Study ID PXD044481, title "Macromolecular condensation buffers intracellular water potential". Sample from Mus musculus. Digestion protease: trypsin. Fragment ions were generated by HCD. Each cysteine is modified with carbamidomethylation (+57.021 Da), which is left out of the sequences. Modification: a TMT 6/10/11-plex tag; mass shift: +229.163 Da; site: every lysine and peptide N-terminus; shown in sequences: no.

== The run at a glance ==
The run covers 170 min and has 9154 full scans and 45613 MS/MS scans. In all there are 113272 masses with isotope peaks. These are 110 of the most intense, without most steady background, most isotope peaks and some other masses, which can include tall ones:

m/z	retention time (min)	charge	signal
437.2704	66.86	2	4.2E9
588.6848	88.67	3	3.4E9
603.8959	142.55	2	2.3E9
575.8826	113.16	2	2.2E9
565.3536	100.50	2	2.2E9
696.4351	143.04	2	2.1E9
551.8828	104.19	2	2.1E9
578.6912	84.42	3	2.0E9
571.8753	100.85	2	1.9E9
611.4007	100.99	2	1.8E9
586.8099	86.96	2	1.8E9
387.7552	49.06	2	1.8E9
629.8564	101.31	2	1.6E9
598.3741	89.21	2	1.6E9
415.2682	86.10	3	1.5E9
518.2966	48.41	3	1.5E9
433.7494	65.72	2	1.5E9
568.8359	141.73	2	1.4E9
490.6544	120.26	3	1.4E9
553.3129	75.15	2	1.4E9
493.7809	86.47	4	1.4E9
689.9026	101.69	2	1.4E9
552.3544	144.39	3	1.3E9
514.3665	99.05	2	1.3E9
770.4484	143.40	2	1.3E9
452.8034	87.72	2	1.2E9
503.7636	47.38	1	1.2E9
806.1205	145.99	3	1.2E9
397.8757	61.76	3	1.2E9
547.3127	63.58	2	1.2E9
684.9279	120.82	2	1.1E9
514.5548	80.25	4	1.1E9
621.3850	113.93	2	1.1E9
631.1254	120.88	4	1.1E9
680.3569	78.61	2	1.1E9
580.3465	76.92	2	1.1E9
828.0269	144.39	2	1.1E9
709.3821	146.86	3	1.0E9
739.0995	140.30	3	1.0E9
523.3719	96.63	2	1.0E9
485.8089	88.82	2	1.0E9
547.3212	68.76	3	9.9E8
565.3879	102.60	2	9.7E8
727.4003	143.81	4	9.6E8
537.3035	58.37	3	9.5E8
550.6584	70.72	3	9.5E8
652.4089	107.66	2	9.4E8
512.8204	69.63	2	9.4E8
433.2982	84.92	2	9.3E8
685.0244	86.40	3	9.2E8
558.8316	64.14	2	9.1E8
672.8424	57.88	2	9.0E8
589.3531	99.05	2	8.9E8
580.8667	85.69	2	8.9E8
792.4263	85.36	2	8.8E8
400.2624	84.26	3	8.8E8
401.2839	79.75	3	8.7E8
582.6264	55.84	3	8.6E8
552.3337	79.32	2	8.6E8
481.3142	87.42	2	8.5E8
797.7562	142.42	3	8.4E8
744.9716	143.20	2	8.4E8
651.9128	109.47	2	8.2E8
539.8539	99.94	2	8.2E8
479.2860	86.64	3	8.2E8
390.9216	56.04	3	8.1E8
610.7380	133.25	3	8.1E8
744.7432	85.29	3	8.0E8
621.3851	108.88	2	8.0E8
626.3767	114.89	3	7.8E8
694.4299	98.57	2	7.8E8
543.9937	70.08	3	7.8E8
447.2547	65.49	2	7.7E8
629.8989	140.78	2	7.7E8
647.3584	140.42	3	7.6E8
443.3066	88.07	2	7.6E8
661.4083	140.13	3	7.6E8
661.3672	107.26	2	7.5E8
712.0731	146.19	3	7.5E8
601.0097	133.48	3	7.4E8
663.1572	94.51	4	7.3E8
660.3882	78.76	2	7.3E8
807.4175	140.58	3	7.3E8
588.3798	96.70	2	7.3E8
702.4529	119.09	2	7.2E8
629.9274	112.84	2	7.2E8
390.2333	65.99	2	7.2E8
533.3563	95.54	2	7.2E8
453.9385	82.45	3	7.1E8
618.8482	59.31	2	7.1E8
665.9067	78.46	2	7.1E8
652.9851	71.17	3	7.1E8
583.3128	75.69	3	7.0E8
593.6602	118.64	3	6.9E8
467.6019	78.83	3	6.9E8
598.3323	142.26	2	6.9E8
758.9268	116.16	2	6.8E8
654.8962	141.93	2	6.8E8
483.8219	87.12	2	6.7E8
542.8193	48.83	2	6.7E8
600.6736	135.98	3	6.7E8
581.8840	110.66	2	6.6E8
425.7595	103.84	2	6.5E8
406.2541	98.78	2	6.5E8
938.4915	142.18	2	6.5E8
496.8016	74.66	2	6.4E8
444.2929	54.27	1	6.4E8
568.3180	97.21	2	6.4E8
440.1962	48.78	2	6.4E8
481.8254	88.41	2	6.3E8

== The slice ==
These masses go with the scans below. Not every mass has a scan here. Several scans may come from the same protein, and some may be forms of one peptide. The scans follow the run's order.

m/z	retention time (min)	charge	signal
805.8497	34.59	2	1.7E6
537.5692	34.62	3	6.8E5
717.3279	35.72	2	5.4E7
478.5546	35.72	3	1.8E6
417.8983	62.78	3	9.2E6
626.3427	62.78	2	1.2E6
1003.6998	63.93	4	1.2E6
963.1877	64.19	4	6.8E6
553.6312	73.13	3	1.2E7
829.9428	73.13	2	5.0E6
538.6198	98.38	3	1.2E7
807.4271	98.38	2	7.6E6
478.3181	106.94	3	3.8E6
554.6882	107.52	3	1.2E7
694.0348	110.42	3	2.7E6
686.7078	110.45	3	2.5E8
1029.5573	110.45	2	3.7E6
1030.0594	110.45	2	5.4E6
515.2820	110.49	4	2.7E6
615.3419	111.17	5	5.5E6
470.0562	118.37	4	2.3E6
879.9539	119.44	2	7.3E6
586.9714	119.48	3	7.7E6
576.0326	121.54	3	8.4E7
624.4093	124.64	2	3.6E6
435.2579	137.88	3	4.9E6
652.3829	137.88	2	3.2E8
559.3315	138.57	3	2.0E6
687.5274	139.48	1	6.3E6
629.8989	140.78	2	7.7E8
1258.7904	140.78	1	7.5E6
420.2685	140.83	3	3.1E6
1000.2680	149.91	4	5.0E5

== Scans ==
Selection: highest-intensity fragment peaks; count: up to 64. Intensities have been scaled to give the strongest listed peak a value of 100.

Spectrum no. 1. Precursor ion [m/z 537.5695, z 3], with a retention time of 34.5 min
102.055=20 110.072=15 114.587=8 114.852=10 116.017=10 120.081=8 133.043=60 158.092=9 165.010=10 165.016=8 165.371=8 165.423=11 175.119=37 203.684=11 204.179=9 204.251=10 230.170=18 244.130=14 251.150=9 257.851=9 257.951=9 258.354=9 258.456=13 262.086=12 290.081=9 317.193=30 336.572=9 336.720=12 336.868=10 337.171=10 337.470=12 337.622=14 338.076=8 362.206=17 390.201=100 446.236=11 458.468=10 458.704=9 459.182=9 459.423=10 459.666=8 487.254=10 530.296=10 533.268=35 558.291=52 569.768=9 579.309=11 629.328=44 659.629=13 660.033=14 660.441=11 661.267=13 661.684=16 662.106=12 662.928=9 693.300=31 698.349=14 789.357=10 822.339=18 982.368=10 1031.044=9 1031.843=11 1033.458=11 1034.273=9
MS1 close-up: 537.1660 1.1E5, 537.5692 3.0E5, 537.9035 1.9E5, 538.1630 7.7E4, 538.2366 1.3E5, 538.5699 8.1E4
Marked peaks: 390.201 = b1, 133.043 = immonium C(cam), 558.291 = b3, 629.328 = b4, 175.119 = y1, 533.268 = y5, 693.300 = y6, 317.193 = y3, 102.055 = immonium E, 230.170 = whole tag, 822.339 = y7, 362.206 = a1, 262.086 = internal CE-CO, 446.236 = y4, 530.296 = a3, 487.254 = b2, 789.357 = b5, 982.368 = y8, 290.081 = internal CE, 158.092 = y1-NH3
Assignment: CPAACECSEAAR [confident, 99%]
Protein: Trophoblast glycoprotein (Tpbg, Q9Z0L0)

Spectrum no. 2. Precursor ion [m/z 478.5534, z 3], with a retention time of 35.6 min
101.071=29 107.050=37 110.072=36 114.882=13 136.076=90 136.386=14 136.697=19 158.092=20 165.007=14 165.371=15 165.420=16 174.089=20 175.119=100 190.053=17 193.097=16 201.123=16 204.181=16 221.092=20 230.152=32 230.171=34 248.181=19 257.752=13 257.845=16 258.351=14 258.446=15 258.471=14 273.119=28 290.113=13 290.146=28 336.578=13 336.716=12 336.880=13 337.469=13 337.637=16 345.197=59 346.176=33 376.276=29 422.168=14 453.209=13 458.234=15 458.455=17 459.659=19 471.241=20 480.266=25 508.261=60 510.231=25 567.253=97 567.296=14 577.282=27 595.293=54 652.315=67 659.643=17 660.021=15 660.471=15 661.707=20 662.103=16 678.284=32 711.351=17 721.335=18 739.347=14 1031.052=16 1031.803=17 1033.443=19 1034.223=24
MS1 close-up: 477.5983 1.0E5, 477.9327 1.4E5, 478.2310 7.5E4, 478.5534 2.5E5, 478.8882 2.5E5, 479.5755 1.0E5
Marked peaks: 175.119 = y1, 567.253 = y5, 136.076 = immonium Y, 652.315 = b4, 508.261 = b2, 345.197 = b1, 595.293 = b3, 230.171 = whole tag, 678.284 = y6-NH3, 101.071 = immonium Q, 273.119 = y2-NH3, 290.146 = y2, 577.282 = b3-H2O, 510.231 = y4, 480.266 = a2, 221.092 = internal GY, 158.092 = y1-NH3, 721.335 = b5-H2O, 711.351 = a5, 193.097 = internal GY-CO, 739.347 = b5, 567.296 = a3, 453.209 = y3
Assignment: DYSGSQGGYDR [confident, 99%]
Protein: RNA-binding protein 3 (Rbm3, O89086)

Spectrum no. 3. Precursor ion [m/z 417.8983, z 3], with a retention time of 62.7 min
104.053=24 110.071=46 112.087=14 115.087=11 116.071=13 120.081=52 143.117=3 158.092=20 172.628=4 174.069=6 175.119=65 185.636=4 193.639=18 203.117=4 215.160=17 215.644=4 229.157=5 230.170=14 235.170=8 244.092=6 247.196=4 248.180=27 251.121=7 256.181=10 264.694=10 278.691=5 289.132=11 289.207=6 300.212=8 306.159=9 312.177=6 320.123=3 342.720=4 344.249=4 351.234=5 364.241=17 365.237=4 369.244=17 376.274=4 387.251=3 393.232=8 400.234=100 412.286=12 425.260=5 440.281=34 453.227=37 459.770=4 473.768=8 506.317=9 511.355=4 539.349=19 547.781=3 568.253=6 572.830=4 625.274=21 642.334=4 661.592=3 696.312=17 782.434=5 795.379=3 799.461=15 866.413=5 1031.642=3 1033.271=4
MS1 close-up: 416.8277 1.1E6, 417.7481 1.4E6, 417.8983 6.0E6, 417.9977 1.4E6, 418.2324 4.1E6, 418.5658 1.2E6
Marked peaks: 400.234 = b6²⁺, 175.119 = y1, 120.081 = immonium F, 453.227 = y3, 440.281 = b2-NH3, 104.053 = immonium M, 625.274 = y5, 158.092 = y1-NH3, 539.349 = b3-NH3, 193.639 = b1²⁺, 696.312 = y6, 799.461 = b6, 230.170 = whole tag, 112.087 = immonium R-NH3, 289.132 = y2-NH3, 306.159 = y2, 473.768 = b7²⁺, 244.092 = internal AGD, 568.253 = y4, 782.434 = b6-NH3, 229.157 = b2²⁺, 278.691 = b3²⁺, 866.413 = y8, 342.720 = b5²⁺, 795.379 = y7, 320.123 = internal GDF
Assignment: RAVAGDFMR [confident, 99%]
Protein: Peptidyl-prolyl cis-trans isomerase FKBP10 (Fkbp10, Q61576)

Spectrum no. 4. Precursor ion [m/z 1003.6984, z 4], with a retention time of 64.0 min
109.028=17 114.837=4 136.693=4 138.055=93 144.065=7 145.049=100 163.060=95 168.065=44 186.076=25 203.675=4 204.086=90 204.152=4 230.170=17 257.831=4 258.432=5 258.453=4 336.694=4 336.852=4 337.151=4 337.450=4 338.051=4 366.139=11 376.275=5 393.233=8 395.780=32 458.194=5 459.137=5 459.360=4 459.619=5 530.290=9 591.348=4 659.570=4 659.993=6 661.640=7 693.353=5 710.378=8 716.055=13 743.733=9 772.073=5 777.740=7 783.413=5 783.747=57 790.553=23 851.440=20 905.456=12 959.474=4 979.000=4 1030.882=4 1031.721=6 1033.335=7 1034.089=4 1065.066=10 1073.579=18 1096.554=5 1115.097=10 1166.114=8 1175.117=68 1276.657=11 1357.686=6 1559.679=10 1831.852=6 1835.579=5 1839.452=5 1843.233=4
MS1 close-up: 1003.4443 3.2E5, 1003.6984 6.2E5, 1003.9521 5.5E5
Marked peaks: 138.055 = HexNAc fragment oxonium, 204.086 = HexNAc oxonium, 1175.117 = Y1²⁺, 783.747 = Y1³⁺, 168.065 = HexNAc-2H2O oxonium, 395.780 = y3²⁺, 186.076 = HexNAc-H2O oxonium, 790.553 = y3, 851.440 = Y2³⁺, 1073.579 = Y0²⁺, 230.170 = whole tag, 716.055 = Y0³⁺, 905.456 = Y3³⁺, 366.139 = HexHexNAc oxonium, 1276.657 = Y2²⁺, 530.290 = b2, 393.233 = b1, 144.065 = HexNAc fragment oxonium, 1357.686 = Y3²⁺, 693.353 = b3, 376.275 = y1, 591.348 = y6²⁺, 959.474 = Y4³⁺
Assignment: YHYN[+1864.6342]GTFEDGKK at M+1 [probable, 90%]
Protein: Peptidyl-prolyl cis-trans isomerase FKBP10 (Fkbp10, Q61576)

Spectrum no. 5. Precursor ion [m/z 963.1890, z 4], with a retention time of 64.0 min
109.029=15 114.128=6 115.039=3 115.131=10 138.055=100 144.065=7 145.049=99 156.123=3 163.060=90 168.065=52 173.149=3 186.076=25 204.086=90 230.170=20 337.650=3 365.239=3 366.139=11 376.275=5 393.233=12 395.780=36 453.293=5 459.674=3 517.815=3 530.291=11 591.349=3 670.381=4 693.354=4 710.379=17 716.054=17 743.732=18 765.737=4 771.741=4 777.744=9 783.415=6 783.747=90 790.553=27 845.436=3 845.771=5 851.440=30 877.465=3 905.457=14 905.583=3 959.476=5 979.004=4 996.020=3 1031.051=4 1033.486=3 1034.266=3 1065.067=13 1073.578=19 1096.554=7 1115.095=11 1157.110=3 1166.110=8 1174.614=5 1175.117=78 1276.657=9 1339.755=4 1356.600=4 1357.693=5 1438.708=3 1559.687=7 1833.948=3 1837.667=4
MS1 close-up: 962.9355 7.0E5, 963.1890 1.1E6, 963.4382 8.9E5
Marked peaks: 138.055 = HexNAc fragment oxonium, 204.086 = HexNAc oxonium, 783.747 = Y1³⁺, 1175.117 = Y1²⁺, 168.065 = HexNAc-2H2O oxonium, 395.780 = y3²⁺, 851.440 = Y2³⁺, 790.553 = y3, 186.076 = HexNAc-H2O oxonium, 230.170 = whole tag, 1073.578 = Y0²⁺, 716.054 = Y0³⁺, 905.457 = Y3³⁺, 393.233 = b1, 366.139 = HexHexNAc oxonium, 530.291 = b2, 1276.657 = Y2²⁺, 144.065 = HexNAc fragment oxonium, 453.293 = y4²⁺, 376.275 = y1, 959.476 = Y4³⁺, 1357.693 = Y3²⁺, 693.354 = b3, 670.381 = y8²⁺, 1356.600 = b9, 1339.755 = y8, 365.239 = a1, 591.349 = y6²⁺, 905.583 = y4, 1438.708 = Y4²⁺, 517.815 = y5²⁺, 877.465 = y11²⁺
Assignment: YHYN[+1702.5813]GTFEDGKK at M+1 [probable, 90%]
Protein: Peptidyl-prolyl cis-trans isomerase FKBP10 (Fkbp10, Q61576)

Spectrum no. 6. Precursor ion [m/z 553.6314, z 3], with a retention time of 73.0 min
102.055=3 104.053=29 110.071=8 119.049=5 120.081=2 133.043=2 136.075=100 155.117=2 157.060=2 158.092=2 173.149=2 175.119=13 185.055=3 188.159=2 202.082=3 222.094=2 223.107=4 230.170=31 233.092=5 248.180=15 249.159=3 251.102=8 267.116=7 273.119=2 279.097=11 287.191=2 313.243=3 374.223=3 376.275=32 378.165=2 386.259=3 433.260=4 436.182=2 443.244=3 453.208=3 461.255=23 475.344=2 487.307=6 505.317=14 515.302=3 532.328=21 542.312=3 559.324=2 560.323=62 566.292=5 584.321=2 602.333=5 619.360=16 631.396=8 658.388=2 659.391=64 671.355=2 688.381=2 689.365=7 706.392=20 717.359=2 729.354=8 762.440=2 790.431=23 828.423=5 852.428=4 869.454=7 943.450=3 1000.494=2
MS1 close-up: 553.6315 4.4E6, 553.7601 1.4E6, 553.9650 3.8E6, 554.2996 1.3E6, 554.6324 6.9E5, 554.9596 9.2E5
Marked peaks: 136.075 = immonium Y, 659.391 = b5, 560.323 = b4, 376.275 = y1, 230.170 = whole tag, 104.053 = immonium M, 790.431 = b6, 461.255 = b3, 532.328 = a4, 706.392 = y4, 619.360 = y3, 505.317 = y2, 631.396 = a5, 251.102 = internal YS, 869.454 = y5, 689.365 = y4-NH3, 487.307 = y2-H2O, 233.092 = internal YS-H2O, 602.333 = y3-NH3, 433.260 = a3, 852.428 = y5-NH3, 223.107 = internal YS-CO, 542.312 = b4-H2O, 374.223 = b2, 202.082 = internal SN, 443.244 = b3-H2O, 102.055 = immonium E, 762.440 = a6, 688.381 = y4-H2O, 1000.494 = y6, 287.191 = b1
Assignment: GSSVVMYSNEK [confident, 99%]
Protein: Sphingosine-1-phosphate lyase 1 (Sgpl1, Q8R0X7)

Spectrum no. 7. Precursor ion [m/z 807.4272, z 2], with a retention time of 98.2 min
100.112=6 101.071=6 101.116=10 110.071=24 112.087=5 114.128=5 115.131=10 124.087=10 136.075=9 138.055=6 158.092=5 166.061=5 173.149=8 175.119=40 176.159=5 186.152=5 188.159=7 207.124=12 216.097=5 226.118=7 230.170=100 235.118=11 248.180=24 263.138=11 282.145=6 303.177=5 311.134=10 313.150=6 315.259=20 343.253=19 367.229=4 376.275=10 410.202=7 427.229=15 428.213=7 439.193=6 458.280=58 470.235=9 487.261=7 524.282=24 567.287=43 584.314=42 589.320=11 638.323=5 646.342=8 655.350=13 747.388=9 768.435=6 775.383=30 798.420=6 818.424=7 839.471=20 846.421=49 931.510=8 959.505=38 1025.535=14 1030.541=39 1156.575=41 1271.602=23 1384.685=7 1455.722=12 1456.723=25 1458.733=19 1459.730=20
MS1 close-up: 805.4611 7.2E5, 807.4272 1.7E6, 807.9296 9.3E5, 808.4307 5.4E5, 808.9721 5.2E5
Marked peaks: 230.170 = whole tag, 458.280 = b2, 846.421 = b6, 567.287 = y5-NH3, 584.314 = y5, 1156.575 = y11, 175.119 = y1, 1030.541 = b8, 959.505 = b7, 775.383 = b5, 1271.602 = y12, 839.471 = y8, 315.259 = a1, 343.253 = b1, 1025.535 = y10, 655.350 = y6, 589.320 = b3, 747.388 = a5, 470.235 = y4-NH3, 931.510 = a7, 646.342 = b4, 410.202 = internal PPSQ, 487.261 = y4, 818.424 = a6, 768.435 = y7, 101.071 = immonium Q, 798.420 = parent-H2O²⁺, 282.145 = internal PPS, 313.150 = internal PSQ, 158.092 = y1-NH3, 112.087 = immonium R-NH3, 303.177 = y2, 216.097 = internal SQ, 638.323 = y6-NH3
Assignment: LDMGEALAPPSQR [confident, 99%]
Protein: Proline-, glutamic acid- and leucine-rich protein 1 (Pelp1, Q9DBD5)

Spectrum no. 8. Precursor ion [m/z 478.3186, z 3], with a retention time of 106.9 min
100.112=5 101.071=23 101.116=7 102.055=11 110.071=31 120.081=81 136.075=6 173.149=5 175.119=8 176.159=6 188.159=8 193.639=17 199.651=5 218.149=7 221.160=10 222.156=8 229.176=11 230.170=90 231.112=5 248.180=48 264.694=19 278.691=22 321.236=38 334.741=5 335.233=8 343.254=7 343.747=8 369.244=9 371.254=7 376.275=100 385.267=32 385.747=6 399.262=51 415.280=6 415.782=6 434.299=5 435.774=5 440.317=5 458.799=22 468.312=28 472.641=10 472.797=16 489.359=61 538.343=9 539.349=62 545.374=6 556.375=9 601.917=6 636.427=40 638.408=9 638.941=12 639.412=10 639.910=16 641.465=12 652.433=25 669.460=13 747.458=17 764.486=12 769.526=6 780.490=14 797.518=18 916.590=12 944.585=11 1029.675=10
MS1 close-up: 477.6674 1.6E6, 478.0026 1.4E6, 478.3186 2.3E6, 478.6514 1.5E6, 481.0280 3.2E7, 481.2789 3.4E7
Marked peaks: 376.275 = y1, 230.170 = whole tag, 120.081 = immonium F, 539.349 = b3-NH3, 489.359 = y2, 399.262 = b5²⁺, 636.427 = y3, 468.312 = b2-NH3, 652.433 = b4-NH3, 101.071 = immonium Q, 278.691 = b3²⁺, 797.518 = b5, 193.639 = b1²⁺, 747.458 = y4-NH3, 472.797 = b6²⁺, 780.490 = b5-NH3, 669.460 = b4, 641.465 = a4, 764.486 = y4, 916.590 = a6, 944.585 = b6, 472.641 = parent-NH3³⁺, 556.375 = b3, 335.233 = b4²⁺, 769.526 = a5
Assignment: RVAIQFLK [confident, 99%]
Protein: Sphingosine-1-phosphate lyase 1 (Sgpl1, Q8R0X7)

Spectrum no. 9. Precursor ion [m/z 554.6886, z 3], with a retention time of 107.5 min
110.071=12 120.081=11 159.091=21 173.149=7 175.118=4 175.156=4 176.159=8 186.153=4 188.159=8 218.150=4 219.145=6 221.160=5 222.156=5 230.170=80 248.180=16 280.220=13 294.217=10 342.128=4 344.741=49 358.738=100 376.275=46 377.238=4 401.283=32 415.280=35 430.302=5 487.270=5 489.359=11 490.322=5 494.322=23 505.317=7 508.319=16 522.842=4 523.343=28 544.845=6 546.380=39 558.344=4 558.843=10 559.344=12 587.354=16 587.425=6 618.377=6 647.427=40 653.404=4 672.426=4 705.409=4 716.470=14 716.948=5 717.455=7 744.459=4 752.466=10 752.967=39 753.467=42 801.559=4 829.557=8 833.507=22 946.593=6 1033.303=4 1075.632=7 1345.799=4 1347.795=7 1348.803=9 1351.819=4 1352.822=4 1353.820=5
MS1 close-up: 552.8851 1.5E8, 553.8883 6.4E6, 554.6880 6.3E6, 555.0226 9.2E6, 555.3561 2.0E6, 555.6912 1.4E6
Marked peaks: 358.738 = b2²⁺, 230.170 = whole tag, 376.275 = y1, 647.427 = y4, 546.380 = y3, 415.280 = b3²⁺, 833.507 = y5, 159.091 = immonium W, 587.354 = b6²⁺, 508.319 = b4²⁺, 716.470 = b2, 559.344 = b5²⁺ M+1, 489.359 = y2, 294.217 = b1²⁺, 558.843 = b5²⁺, 829.557 = b3, 1075.632 = y7, 587.425 = b1, 946.593 = y6, 801.559 = a3
Assignment: KEIWTGLK [confident, 99%]
Protein: Lymphocyte antigen 75 (Ly75, Q60767)

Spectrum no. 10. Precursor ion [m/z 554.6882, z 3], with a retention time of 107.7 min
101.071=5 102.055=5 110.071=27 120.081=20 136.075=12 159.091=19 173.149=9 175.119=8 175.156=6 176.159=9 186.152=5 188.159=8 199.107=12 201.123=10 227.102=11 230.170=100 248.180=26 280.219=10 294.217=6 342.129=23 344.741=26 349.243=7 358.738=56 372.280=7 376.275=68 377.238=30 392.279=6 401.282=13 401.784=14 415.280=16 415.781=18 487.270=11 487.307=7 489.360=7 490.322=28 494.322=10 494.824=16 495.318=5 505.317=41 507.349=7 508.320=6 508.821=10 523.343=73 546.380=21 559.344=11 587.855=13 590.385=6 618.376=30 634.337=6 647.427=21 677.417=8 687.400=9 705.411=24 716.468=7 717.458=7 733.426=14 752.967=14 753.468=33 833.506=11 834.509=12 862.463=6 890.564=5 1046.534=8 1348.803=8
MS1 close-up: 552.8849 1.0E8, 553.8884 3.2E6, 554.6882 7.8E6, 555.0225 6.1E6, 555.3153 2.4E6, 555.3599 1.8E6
Same precursor as scan 9 and at about the same time. Recurring here: that scan's b2²⁺, b3²⁺, b4²⁺, y1, y2, y3, y4 and y5.
Marked peaks: 230.170 = whole tag, 376.275 = y1, 358.738 = b2²⁺, 546.380 = y3, 647.427 = y4, 159.091 = immonium W, 415.280 = b3²⁺, 834.509 = y5 M+1, 833.506 = y5, 716.468 = b2, 489.360 = y2, 294.217 = b1²⁺, 508.320 = b4²⁺, 102.055 = immonium E
Assignment: KEIWTGLK [confident, 99%]
Protein: Lymphocyte antigen 75 (Ly75, Q60767)

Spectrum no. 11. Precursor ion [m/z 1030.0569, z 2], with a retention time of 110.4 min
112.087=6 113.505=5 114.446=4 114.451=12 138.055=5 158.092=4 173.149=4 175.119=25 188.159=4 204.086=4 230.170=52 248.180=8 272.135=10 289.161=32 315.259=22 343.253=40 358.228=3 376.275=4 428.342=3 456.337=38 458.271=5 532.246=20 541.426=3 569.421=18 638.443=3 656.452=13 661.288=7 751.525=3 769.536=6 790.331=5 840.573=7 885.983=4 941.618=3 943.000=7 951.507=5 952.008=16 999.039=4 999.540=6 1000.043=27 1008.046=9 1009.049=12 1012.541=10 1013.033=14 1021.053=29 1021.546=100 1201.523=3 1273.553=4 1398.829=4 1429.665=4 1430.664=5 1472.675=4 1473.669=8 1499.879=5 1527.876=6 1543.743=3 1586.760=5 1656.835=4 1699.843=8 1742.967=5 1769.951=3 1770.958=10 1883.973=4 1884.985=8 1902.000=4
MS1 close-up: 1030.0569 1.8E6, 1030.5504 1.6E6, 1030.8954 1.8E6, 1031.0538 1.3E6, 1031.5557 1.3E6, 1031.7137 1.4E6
Marked peaks: 1021.546 = parent-NH3²⁺, 230.170 = whole tag, 343.253 = b1, 456.337 = b2, 289.161 = y2, 1021.053 = parent-H2O²⁺, 175.119 = y1, 315.259 = a1, 532.246 = y5, 569.421 = b3, 656.452 = b4, 272.135 = y2-NH3, 1884.985 = b16, 661.288 = y6, 840.573 = b6, 943.000 = b16²⁺, 112.087 = immonium R-NH3, 769.536 = b5, 790.331 = y7, 1472.675 = y14-H2O, 158.092 = y1-NH3, 638.443 = b4-H2O, 751.525 = b5-H2O, 1201.523 = y11-H2O, 941.618 = b7, 541.426 = a3, 428.342 = a2
Assignment: ILISLATGN[+0.9840]REEGGENR [likely, 80%]; none of these [unlikely, 20%]
Protein: Annexin A6 (Anxa6, P14824), if the peptide is right

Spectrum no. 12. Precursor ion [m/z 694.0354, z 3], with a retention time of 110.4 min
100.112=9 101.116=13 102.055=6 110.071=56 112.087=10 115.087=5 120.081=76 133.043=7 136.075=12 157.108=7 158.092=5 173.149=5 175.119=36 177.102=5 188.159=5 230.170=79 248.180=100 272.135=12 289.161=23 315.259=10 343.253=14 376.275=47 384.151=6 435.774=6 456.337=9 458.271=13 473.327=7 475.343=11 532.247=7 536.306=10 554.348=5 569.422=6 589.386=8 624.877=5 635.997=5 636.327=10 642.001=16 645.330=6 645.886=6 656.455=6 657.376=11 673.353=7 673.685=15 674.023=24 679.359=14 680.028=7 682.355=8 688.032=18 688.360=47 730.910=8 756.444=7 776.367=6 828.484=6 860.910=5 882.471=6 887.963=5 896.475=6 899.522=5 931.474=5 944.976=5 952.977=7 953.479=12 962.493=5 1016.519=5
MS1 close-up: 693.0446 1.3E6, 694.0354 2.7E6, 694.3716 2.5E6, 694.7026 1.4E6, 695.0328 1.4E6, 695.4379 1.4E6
Marked peaks: 230.170 = whole tag, 688.360 = parent-NH3³⁺, 175.119 = y1, 289.161 = y2, 688.032 = parent-H2O³⁺, 343.253 = b1, 272.135 = y2-NH3, 112.087 = immonium R-NH3, 315.259 = a1, 456.337 = b2, 157.108 = y1-H2O, 532.247 = y5, 896.475 = b15²⁺, 656.455 = b4, 569.422 = b3, 102.055 = immonium E, 887.963 = b15-NH3²⁺, 860.910 = y16-NH3²⁺, 158.092 = y1-NH3, 944.976 = b16-NH3²⁺
Assignment: ILISLATGNREEGGENR + a sodium ion in place of a proton (+21.982 Da) (site open) [possible, 40%]; none of these [possible, 60%]
Protein: Annexin A6 (Anxa6, P14824), if the peptide is right

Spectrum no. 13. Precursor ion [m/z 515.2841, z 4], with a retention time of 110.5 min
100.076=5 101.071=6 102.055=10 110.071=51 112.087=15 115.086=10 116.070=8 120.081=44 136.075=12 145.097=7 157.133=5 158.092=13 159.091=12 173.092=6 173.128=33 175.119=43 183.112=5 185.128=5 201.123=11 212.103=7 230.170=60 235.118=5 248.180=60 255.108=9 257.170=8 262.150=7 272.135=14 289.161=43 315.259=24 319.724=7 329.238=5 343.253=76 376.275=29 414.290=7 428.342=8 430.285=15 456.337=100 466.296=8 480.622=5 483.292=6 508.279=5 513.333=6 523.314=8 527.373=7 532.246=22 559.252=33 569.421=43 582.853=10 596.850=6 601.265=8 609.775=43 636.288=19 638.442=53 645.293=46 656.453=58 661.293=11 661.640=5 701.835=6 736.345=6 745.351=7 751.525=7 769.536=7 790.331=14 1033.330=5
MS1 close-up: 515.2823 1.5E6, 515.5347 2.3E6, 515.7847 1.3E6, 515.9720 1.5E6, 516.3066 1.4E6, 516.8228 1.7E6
Marked peaks: 456.337 = b2, 343.253 = b1, 230.170 = whole tag, 656.453 = b4, 638.442 = b4-H2O, 645.293 = y12²⁺, 289.161 = y2, 609.775 = y11²⁺, 569.421 = b3, 175.119 = y1, 559.252 = y10²⁺, 173.128 = internal IS-CO, 315.259 = a1, 532.246 = y5, 636.288 = y12-H2O²⁺, 112.087 = immonium R-NH3, 790.331 = y7, 272.135 = y2-NH3, 158.092 = y1-NH3, 201.123 = internal IS, 661.293 = y6, 102.055 = immonium E, 428.342 = a2, 601.265 = y11-NH3²⁺, 145.097 = internal AT-CO, 769.536 = b5, 751.525 = b5-H2O, 745.351 = y14²⁺, 173.092 = internal AT, 701.835 = y13²⁺, 736.345 = y14-H2O²⁺, 157.133 = internal LA-CO, 185.128 = internal LA, 183.112 = internal IS-H2O
Assignment: ILISLATGNREEGGENR [confident, 99%]
Protein: Annexin A6 (Anxa6, P14824)

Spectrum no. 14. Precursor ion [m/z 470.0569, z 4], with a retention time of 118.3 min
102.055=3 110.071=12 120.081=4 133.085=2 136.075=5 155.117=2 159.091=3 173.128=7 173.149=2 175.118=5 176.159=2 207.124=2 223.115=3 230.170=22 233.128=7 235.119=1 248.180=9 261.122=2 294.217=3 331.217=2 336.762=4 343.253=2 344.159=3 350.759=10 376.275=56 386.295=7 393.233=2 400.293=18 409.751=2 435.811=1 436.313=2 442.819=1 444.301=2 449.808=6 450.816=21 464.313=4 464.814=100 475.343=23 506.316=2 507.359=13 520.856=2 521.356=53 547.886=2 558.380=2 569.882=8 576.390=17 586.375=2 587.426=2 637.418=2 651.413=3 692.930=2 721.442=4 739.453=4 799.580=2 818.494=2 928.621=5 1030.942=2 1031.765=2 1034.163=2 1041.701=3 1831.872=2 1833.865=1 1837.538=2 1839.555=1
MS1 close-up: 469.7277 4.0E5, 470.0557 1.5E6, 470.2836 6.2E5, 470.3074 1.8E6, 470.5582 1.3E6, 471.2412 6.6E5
Marked peaks: 464.814 = b4²⁺, 376.275 = y1, 521.356 = b5²⁺, 475.343 = y2, 230.170 = whole tag, 400.293 = b3²⁺, 576.390 = y3, 350.759 = b2²⁺, 569.882 = b6²⁺, 233.128 = internal PY-CO, 928.621 = b4, 136.075 = immonium Y, 721.442 = y4-H2O, 739.453 = y4, 651.413 = b7²⁺, 102.055 = immonium E, 294.217 = b1²⁺, 1041.701 = b5, 409.751 = y5-H2O²⁺, 587.426 = b1, 261.122 = internal PY, 558.380 = y3-H2O, 818.494 = y5-H2O, 692.930 = b8-H2O²⁺, 799.580 = b3
Assignment: KLVELPYTVK [confident, 99%]
Protein: tRNA N6-adenosine threonylcarbamoyltransferase (Osgep, Q8BWU5)

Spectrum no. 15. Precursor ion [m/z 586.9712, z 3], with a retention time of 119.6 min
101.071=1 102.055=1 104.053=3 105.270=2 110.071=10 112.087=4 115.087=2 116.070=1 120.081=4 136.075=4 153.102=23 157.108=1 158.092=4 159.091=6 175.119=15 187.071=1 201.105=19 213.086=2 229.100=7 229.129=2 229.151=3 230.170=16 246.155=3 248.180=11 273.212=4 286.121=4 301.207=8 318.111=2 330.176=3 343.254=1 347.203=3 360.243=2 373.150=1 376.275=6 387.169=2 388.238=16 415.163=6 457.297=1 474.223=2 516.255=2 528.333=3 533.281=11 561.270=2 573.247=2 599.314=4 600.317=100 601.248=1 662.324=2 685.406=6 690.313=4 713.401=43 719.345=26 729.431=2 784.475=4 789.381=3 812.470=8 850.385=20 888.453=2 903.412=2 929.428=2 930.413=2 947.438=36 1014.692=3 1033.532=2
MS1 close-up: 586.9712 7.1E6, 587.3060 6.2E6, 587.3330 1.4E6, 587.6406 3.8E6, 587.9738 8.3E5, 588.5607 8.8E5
Marked peaks: 600.317 = b4, 713.401 = b5, 947.438 = y8, 719.345 = y6, 850.385 = y7, 201.105 = internal PM-CO, 230.170 = whole tag, 388.238 = b2, 175.119 = y1, 533.281 = y4, 301.207 = b1, 812.470 = b6, 229.100 = internal PM, 415.163 = internal PMGE, 159.091 = immonium W, 685.406 = a5, 112.087 = immonium R-NH3, 784.475 = a6, 286.121 = internal PMG, 158.092 = y1-NH3, 273.212 = a1, 246.155 = y2, 330.176 = y3-NH3, 104.053 = immonium M, 347.203 = y3, 318.111 = internal MGE, 662.324 = y5, 930.413 = y8-NH3, 360.243 = a2, 929.428 = y8-H2O, 474.223 = y8²⁺, 229.129 = y2-NH3, 213.086 = internal PD, 516.255 = y4-NH3, 457.297 = a3, 157.108 = y1-H2O, 102.055 = immonium E, 373.150 = internal GEW, 187.071 = internal GE
Assignment: ASPDLVPMGEWTAR [confident, 99%]
Protein: AP-2 complex subunit alpha-1 (Ap2a1, P17426)

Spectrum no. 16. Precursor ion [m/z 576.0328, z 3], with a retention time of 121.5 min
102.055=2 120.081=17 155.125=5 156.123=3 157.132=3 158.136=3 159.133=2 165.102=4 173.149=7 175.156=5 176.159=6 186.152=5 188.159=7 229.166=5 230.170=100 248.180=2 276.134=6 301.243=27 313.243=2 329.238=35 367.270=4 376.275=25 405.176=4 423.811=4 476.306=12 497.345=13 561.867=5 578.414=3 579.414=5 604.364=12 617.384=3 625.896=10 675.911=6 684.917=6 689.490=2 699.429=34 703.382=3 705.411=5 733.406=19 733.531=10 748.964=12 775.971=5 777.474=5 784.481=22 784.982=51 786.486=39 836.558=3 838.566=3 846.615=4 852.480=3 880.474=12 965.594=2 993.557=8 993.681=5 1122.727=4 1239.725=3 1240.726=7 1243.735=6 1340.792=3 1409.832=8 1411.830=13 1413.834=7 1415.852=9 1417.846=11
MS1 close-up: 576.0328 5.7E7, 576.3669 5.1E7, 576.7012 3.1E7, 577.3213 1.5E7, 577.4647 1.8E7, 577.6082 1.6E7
Marked peaks: 230.170 = whole tag, 329.238 = b1, 699.429 = y7²⁺, 301.243 = a1, 376.275 = y1, 733.406 = b4, 120.081 = immonium F, 497.345 = y4²⁺, 880.474 = b5, 604.364 = b3, 476.306 = b2, 625.896 = y6²⁺, 733.531 = y2, 993.557 = b6, 675.911 = b7²⁺, 993.681 = y4, 561.867 = y5²⁺, 705.411 = a4, 1122.727 = y5, 423.811 = y3²⁺, 405.176 = internal FQE, 846.615 = y3, 367.270 = y2²⁺, 617.384 = y6-NH3²⁺, 852.480 = a5, 102.055 = immonium E
Assignment: VFQEFIKK [confident, 99%]
Protein: Annexin A6 (Anxa6, P14824)

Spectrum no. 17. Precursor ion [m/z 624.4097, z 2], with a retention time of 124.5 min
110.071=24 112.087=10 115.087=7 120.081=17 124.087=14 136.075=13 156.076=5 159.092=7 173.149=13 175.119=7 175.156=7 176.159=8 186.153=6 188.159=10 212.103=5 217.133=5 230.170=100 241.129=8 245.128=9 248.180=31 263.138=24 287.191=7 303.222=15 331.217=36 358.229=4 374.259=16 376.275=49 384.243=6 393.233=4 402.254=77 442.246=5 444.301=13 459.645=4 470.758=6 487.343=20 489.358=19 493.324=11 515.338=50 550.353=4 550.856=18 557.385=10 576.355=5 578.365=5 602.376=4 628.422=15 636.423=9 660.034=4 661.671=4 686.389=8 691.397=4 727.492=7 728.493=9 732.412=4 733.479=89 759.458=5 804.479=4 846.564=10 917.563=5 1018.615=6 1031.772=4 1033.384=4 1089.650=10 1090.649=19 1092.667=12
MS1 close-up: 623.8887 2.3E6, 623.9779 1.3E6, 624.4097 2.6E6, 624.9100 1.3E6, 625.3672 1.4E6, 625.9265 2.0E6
Marked peaks: 230.170 = whole tag, 733.479 = y4, 402.254 = b2, 515.338 = b3, 376.275 = y1, 331.217 = b1, 487.343 = a3, 489.358 = y2, 120.081 = immonium F, 374.259 = a2, 303.222 = a1, 846.564 = y5, 245.128 = internal PF, 636.423 = y3, 384.243 = b2-H2O, 217.133 = internal PF-CO, 759.458 = b5
Assignment: TAIPFLK [confident, 99%]
Protein: Integrator complex subunit 13 (IntS13, Q8QZV7)

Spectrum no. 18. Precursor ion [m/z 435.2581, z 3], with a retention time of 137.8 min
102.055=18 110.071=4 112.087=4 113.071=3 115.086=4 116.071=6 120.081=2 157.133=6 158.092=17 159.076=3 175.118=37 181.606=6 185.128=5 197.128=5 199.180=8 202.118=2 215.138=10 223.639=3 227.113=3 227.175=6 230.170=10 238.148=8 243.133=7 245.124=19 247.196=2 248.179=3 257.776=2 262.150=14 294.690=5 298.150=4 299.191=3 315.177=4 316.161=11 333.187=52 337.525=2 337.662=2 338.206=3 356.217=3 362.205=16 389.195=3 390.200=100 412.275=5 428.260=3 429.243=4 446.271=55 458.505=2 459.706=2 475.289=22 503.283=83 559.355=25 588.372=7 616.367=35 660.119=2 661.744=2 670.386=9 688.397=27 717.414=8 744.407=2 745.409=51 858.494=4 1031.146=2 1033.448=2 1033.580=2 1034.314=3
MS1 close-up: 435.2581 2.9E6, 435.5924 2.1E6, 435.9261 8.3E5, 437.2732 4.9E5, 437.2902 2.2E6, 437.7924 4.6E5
Marked peaks: 390.200 = b1, 503.283 = b2, 446.271 = y4, 333.187 = y3, 745.409 = b4, 175.118 = y1, 616.367 = b3, 688.397 = y6, 559.355 = y5, 475.289 = a2, 245.124 = y2-NH3, 102.055 = immonium E, 158.092 = y1-NH3, 362.205 = a1, 262.150 = y2, 316.161 = y3-NH3, 215.138 = internal IE-CO, 230.170 = whole tag, 670.386 = y6-H2O, 717.414 = a4, 199.180 = internal LI-CO, 243.133 = internal IE, 588.372 = a3, 227.175 = internal LI, 157.133 = internal LA-CO, 185.128 = internal LA, 858.494 = b5, 112.087 = immonium R-NH3, 429.243 = y4-NH3, 315.177 = y3-H2O, 159.076 = internal AS, 338.206 = internal LIE-H2O, 428.260 = y4-H2O, 356.217 = internal LIE, 223.639 = y4²⁺
Assignment: CLIEILASR [confident, 99%]
Protein: Annexin A6 (Anxa6, P14824) (or a close relative)

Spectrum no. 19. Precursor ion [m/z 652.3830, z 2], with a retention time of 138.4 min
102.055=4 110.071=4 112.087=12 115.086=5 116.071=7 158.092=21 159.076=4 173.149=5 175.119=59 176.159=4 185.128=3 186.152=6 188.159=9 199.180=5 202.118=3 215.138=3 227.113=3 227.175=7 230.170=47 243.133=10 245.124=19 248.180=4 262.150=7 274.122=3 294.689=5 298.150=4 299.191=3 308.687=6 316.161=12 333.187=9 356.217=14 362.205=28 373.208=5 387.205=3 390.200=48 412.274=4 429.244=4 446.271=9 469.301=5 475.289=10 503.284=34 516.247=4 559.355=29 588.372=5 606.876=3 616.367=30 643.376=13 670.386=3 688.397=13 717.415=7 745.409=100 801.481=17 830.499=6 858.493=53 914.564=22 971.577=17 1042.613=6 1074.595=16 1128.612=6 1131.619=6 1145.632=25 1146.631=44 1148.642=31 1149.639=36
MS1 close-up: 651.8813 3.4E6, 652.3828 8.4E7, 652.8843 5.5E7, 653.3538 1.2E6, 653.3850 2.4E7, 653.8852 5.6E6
The same neutral mass as scan 18, in a different charge state. Shared peaks include scan 18's b4, b5, y1, y2, y3, y4, y5 and y6.
Marked peaks: 745.409 = b4, 175.119 = y1, 858.493 = b5, 390.200 = b1, 230.170 = whole tag, 503.284 = b2, 616.367 = b3, 559.355 = y5, 362.205 = a1, 914.564 = y8, 158.092 = y1-NH3, 245.124 = y2-NH3, 801.481 = y7, 971.577 = b6, 356.217 = internal LIE, 688.397 = y6, 643.376 = parent-H2O²⁺, 112.087 = immonium R-NH3, 316.161 = y3-NH3, 475.289 = a2, 243.133 = internal IE, 333.187 = y3, 446.271 = y4, 262.150 = y2, 227.175 = internal LI, 717.415 = a4, 830.499 = a5, 1042.613 = b7, 469.301 = internal LIEI, 199.180 = internal LI-CO, 588.372 = a3, 429.244 = y4-NH3, 102.055 = immonium E, 159.076 = internal AS, 215.138 = internal IE-CO, 185.128 = internal LA, 670.386 = y6-H2O
Assignment: CLIEILASR [confident, 99%]
Protein: Annexin A6 (Anxa6, P14824) (or a close relative)

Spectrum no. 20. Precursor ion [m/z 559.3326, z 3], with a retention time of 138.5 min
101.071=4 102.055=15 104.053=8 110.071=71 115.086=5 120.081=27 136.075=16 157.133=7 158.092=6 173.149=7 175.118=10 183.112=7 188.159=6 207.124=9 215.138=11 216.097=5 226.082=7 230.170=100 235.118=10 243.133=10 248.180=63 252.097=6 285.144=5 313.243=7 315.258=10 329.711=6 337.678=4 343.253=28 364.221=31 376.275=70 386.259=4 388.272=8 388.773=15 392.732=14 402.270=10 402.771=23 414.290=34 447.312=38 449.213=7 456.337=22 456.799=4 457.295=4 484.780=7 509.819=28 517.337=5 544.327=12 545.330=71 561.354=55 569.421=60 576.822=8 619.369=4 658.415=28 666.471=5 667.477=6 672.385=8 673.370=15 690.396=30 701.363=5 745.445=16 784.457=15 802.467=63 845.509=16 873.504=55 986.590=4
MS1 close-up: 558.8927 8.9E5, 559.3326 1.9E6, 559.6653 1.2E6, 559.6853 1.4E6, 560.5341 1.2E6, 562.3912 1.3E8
Marked peaks: 230.170 = whole tag, 545.330 = b3, 376.275 = y1, 802.467 = b6, 873.504 = b7, 561.354 = y3, 447.312 = y2, 414.290 = b2, 690.396 = y4, 658.415 = b4, 343.253 = b1, 845.509 = a7, 745.445 = b5, 784.457 = b6-H2O, 102.055 = immonium E, 673.370 = y4-NH3, 544.327 = y3-NH3, 215.138 = internal LE-CO, 315.258 = a1, 243.133 = internal LE, 672.385 = y4-H2O, 104.053 = immonium M, 216.097 = internal SGA, 517.337 = a3, 986.590 = b8
Assignment: LAMLSGALENAK [confident, 99%]
Protein: Centrosomal protein POC5 (Poc5, Q9DBS8)

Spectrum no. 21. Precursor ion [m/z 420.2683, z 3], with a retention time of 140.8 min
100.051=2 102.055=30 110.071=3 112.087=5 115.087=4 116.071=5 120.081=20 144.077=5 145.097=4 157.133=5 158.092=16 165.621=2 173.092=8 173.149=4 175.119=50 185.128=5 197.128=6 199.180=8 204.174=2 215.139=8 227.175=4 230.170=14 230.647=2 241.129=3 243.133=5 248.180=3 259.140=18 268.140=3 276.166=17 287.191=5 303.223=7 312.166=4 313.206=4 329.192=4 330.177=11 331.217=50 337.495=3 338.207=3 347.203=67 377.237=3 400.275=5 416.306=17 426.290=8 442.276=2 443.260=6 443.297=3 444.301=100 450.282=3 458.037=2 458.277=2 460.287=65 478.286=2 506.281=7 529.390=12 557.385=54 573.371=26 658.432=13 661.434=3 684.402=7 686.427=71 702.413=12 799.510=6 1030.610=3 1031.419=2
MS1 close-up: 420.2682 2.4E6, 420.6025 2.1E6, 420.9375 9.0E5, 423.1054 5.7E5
Marked peaks: 444.301 = b2, 686.427 = b4, 347.203 = y3, 460.287 = y4, 557.385 = b3, 331.217 = b1, 175.119 = y1, 102.055 = immonium E, 573.371 = y5, 259.140 = y2-NH3, 416.306 = a2, 276.166 = y2, 158.092 = y1-NH3, 230.170 = whole tag, 658.432 = a4, 702.413 = y6, 529.390 = a3, 330.177 = y3-NH3, 173.092 = internal AT, 426.290 = b2-H2O, 215.139 = internal IE-CO, 199.180 = internal LI-CO, 303.223 = a1, 684.402 = y6-H2O, 799.510 = b5, 443.260 = y4-NH3, 157.133 = internal LA-CO, 185.128 = internal LA, 243.133 = internal IE, 112.087 = immonium R-NH3, 287.191 = y5²⁺, 145.097 = internal AT-CO, 329.192 = y3-H2O, 227.175 = internal LI, 442.276 = y4-H2O, 230.647 = y4²⁺
Assignment: TLIEILATR [confident, 99%]
Protein: Annexin A6 (Anxa6, P14824)

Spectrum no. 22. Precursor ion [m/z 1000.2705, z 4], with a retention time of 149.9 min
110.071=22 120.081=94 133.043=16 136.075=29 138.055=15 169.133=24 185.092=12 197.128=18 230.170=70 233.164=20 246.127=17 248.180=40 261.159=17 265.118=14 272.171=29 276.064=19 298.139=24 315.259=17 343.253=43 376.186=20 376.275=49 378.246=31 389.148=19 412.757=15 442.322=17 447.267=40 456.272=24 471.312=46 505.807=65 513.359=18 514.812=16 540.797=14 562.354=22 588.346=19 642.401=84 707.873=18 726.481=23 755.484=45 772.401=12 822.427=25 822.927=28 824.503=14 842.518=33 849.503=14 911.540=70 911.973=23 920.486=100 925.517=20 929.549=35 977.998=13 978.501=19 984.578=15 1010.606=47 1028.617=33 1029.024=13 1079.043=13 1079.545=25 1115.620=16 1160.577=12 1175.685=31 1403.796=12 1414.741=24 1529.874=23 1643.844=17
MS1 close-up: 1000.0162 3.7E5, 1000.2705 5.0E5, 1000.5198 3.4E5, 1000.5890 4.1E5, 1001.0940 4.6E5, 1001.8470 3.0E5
Marked peaks: 920.486 = y15²⁺, 120.081 = immonium F, 642.401 = b4, 230.170 = whole tag, 911.540 = b7-H2O, 1010.606 = b8-H2O, 755.484 = b5, 343.253 = b1, 929.549 = b7, 1028.617 = b8, 842.518 = b6, 1175.685 = b9, 272.171 = y2, 136.075 = immonium Y, 822.927 = y13²⁺ M+1, 1079.545 = y18²⁺ M+1, 822.427 = y13²⁺, 169.133 = internal PV-CO, 1414.741 = y11, 726.481 = y4, 911.973 = y15-NH3²⁺, 376.186 = internal FLD, 233.164 = internal FL-CO, 389.148 = internal LDC, 276.064 = internal DC, 978.501 = y16²⁺ M+1, 197.128 = internal PV, 707.873 = y11²⁺, 513.359 = b3, 261.159 = internal FL, 1643.844 = y13, 315.259 = a1, 442.322 = b2, 133.043 = immonium C(cam), 1115.620 = y8, 984.578 = y7, 265.118 = internal YT, 824.503 = b6-H2O, 977.998 = y16²⁺, 1079.043 = y18²⁺, 185.092 = internal SP, 1403.796 = b11, 1160.577 = y19²⁺
Assignment: LVAEISSVFLDCLYTTDPVTQGNQMNGSPKPR at M+2 [confident, 99%]
Protein: Sphingosine-1-phosphate lyase 1 (Sgpl1, Q8R0X7)

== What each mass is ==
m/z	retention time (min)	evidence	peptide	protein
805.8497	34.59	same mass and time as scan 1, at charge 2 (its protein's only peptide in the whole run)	CPAACECSEAAR	Tpbg (rests on one peptide)
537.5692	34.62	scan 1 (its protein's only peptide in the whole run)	CPAACECSEAAR	Tpbg (rests on one peptide)
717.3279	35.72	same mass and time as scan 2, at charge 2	DYSGSQGGYDR	Rbm3
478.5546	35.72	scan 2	DYSGSQGGYDR	Rbm3
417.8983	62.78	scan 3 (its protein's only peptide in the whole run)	RAVAGDFMR	Fkbp10 (rests on one peptide)
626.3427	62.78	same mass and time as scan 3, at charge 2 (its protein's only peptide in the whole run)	RAVAGDFMR	Fkbp10 (rests on one peptide)
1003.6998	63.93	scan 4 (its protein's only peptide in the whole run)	YHYN[+1864.6342]GTFEDGKK at M+1	Fkbp10 (rests on one peptide)
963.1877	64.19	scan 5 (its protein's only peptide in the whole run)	YHYN[+1702.5813]GTFEDGKK at M+1	Fkbp10 (rests on one peptide)
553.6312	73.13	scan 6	GSSVVMYSNEK	Sgpl1
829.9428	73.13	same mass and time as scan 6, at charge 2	GSSVVMYSNEK	Sgpl1
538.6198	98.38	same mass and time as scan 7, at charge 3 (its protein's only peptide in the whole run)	LDMGEALAPPSQR	Pelp1 (rests on one peptide)
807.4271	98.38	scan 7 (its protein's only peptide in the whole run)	LDMGEALAPPSQR	Pelp1 (rests on one peptide)
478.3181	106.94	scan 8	RVAIQFLK	Sgpl1
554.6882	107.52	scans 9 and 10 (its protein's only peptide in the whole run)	KEIWTGLK	Ly75 (rests on one peptide)
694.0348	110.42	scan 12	ILISLATGNREEGGENR, carrying a sodium ion in place of a proton (+21.982 Da) at an undetermined site (only a guess)	Anxa6, if the peptide is right
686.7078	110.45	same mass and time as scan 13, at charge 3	ILISLATGNREEGGENR	Anxa6
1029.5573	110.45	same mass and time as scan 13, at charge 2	ILISLATGNREEGGENR	Anxa6
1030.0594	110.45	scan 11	ILISLATGN[+0.9840]REEGGENR (uncertain)	Anxa6, if the peptide is right
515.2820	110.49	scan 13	ILISLATGNREEGGENR	Anxa6
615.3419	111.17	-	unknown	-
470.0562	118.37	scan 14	KLVELPYTVK	Osgep
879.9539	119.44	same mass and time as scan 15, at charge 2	ASPDLVPMGEWTAR	Ap2a1
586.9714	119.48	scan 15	ASPDLVPMGEWTAR	Ap2a1
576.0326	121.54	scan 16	VFQEFIKK	Anxa6
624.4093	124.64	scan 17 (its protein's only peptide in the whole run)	TAIPFLK	IntS13 (rests on one peptide)
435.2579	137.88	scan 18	CLIEILASR	Anxa6 (or a close relative)
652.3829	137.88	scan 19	CLIEILASR	Anxa6 (or a close relative)
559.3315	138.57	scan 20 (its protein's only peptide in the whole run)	LAMLSGALENAK	Poc5 (rests on one peptide)
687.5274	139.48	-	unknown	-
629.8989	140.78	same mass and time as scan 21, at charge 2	TLIEILATR	Anxa6
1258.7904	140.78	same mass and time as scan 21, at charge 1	TLIEILATR	Anxa6
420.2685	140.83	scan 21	TLIEILATR	Anxa6
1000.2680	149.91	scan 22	LVAEISSVFLDCLYTTDPVTQGNQMNGSPKPR at M+2	Sgpl1

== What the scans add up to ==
- Scans 3, 4 and 5: 2 peptides of Peptidyl-prolyl cis-trans isomerase FKBP10 (Fkbp10, Q61576). These scans cover residues 66-77 and 281-289 of its 581 residues.
- Scans 6, 8 and 22: 3 peptides of Sphingosine-1-phosphate lyase 1 (Sgpl1, Q8R0X7). These scans cover residues 360-370, 495-502 and 537-568 of its 568 residues.
- Scans 13, 16, 18, 19 and 21: 4 peptides of Annexin A6 (Anxa6, P14824). These scans cover residues 114-122, 457-465, 500-516 and 562-569 of its 673 residues. 1 of the peptides could also come from a close relative. Scans 11 and 12 may belong here too.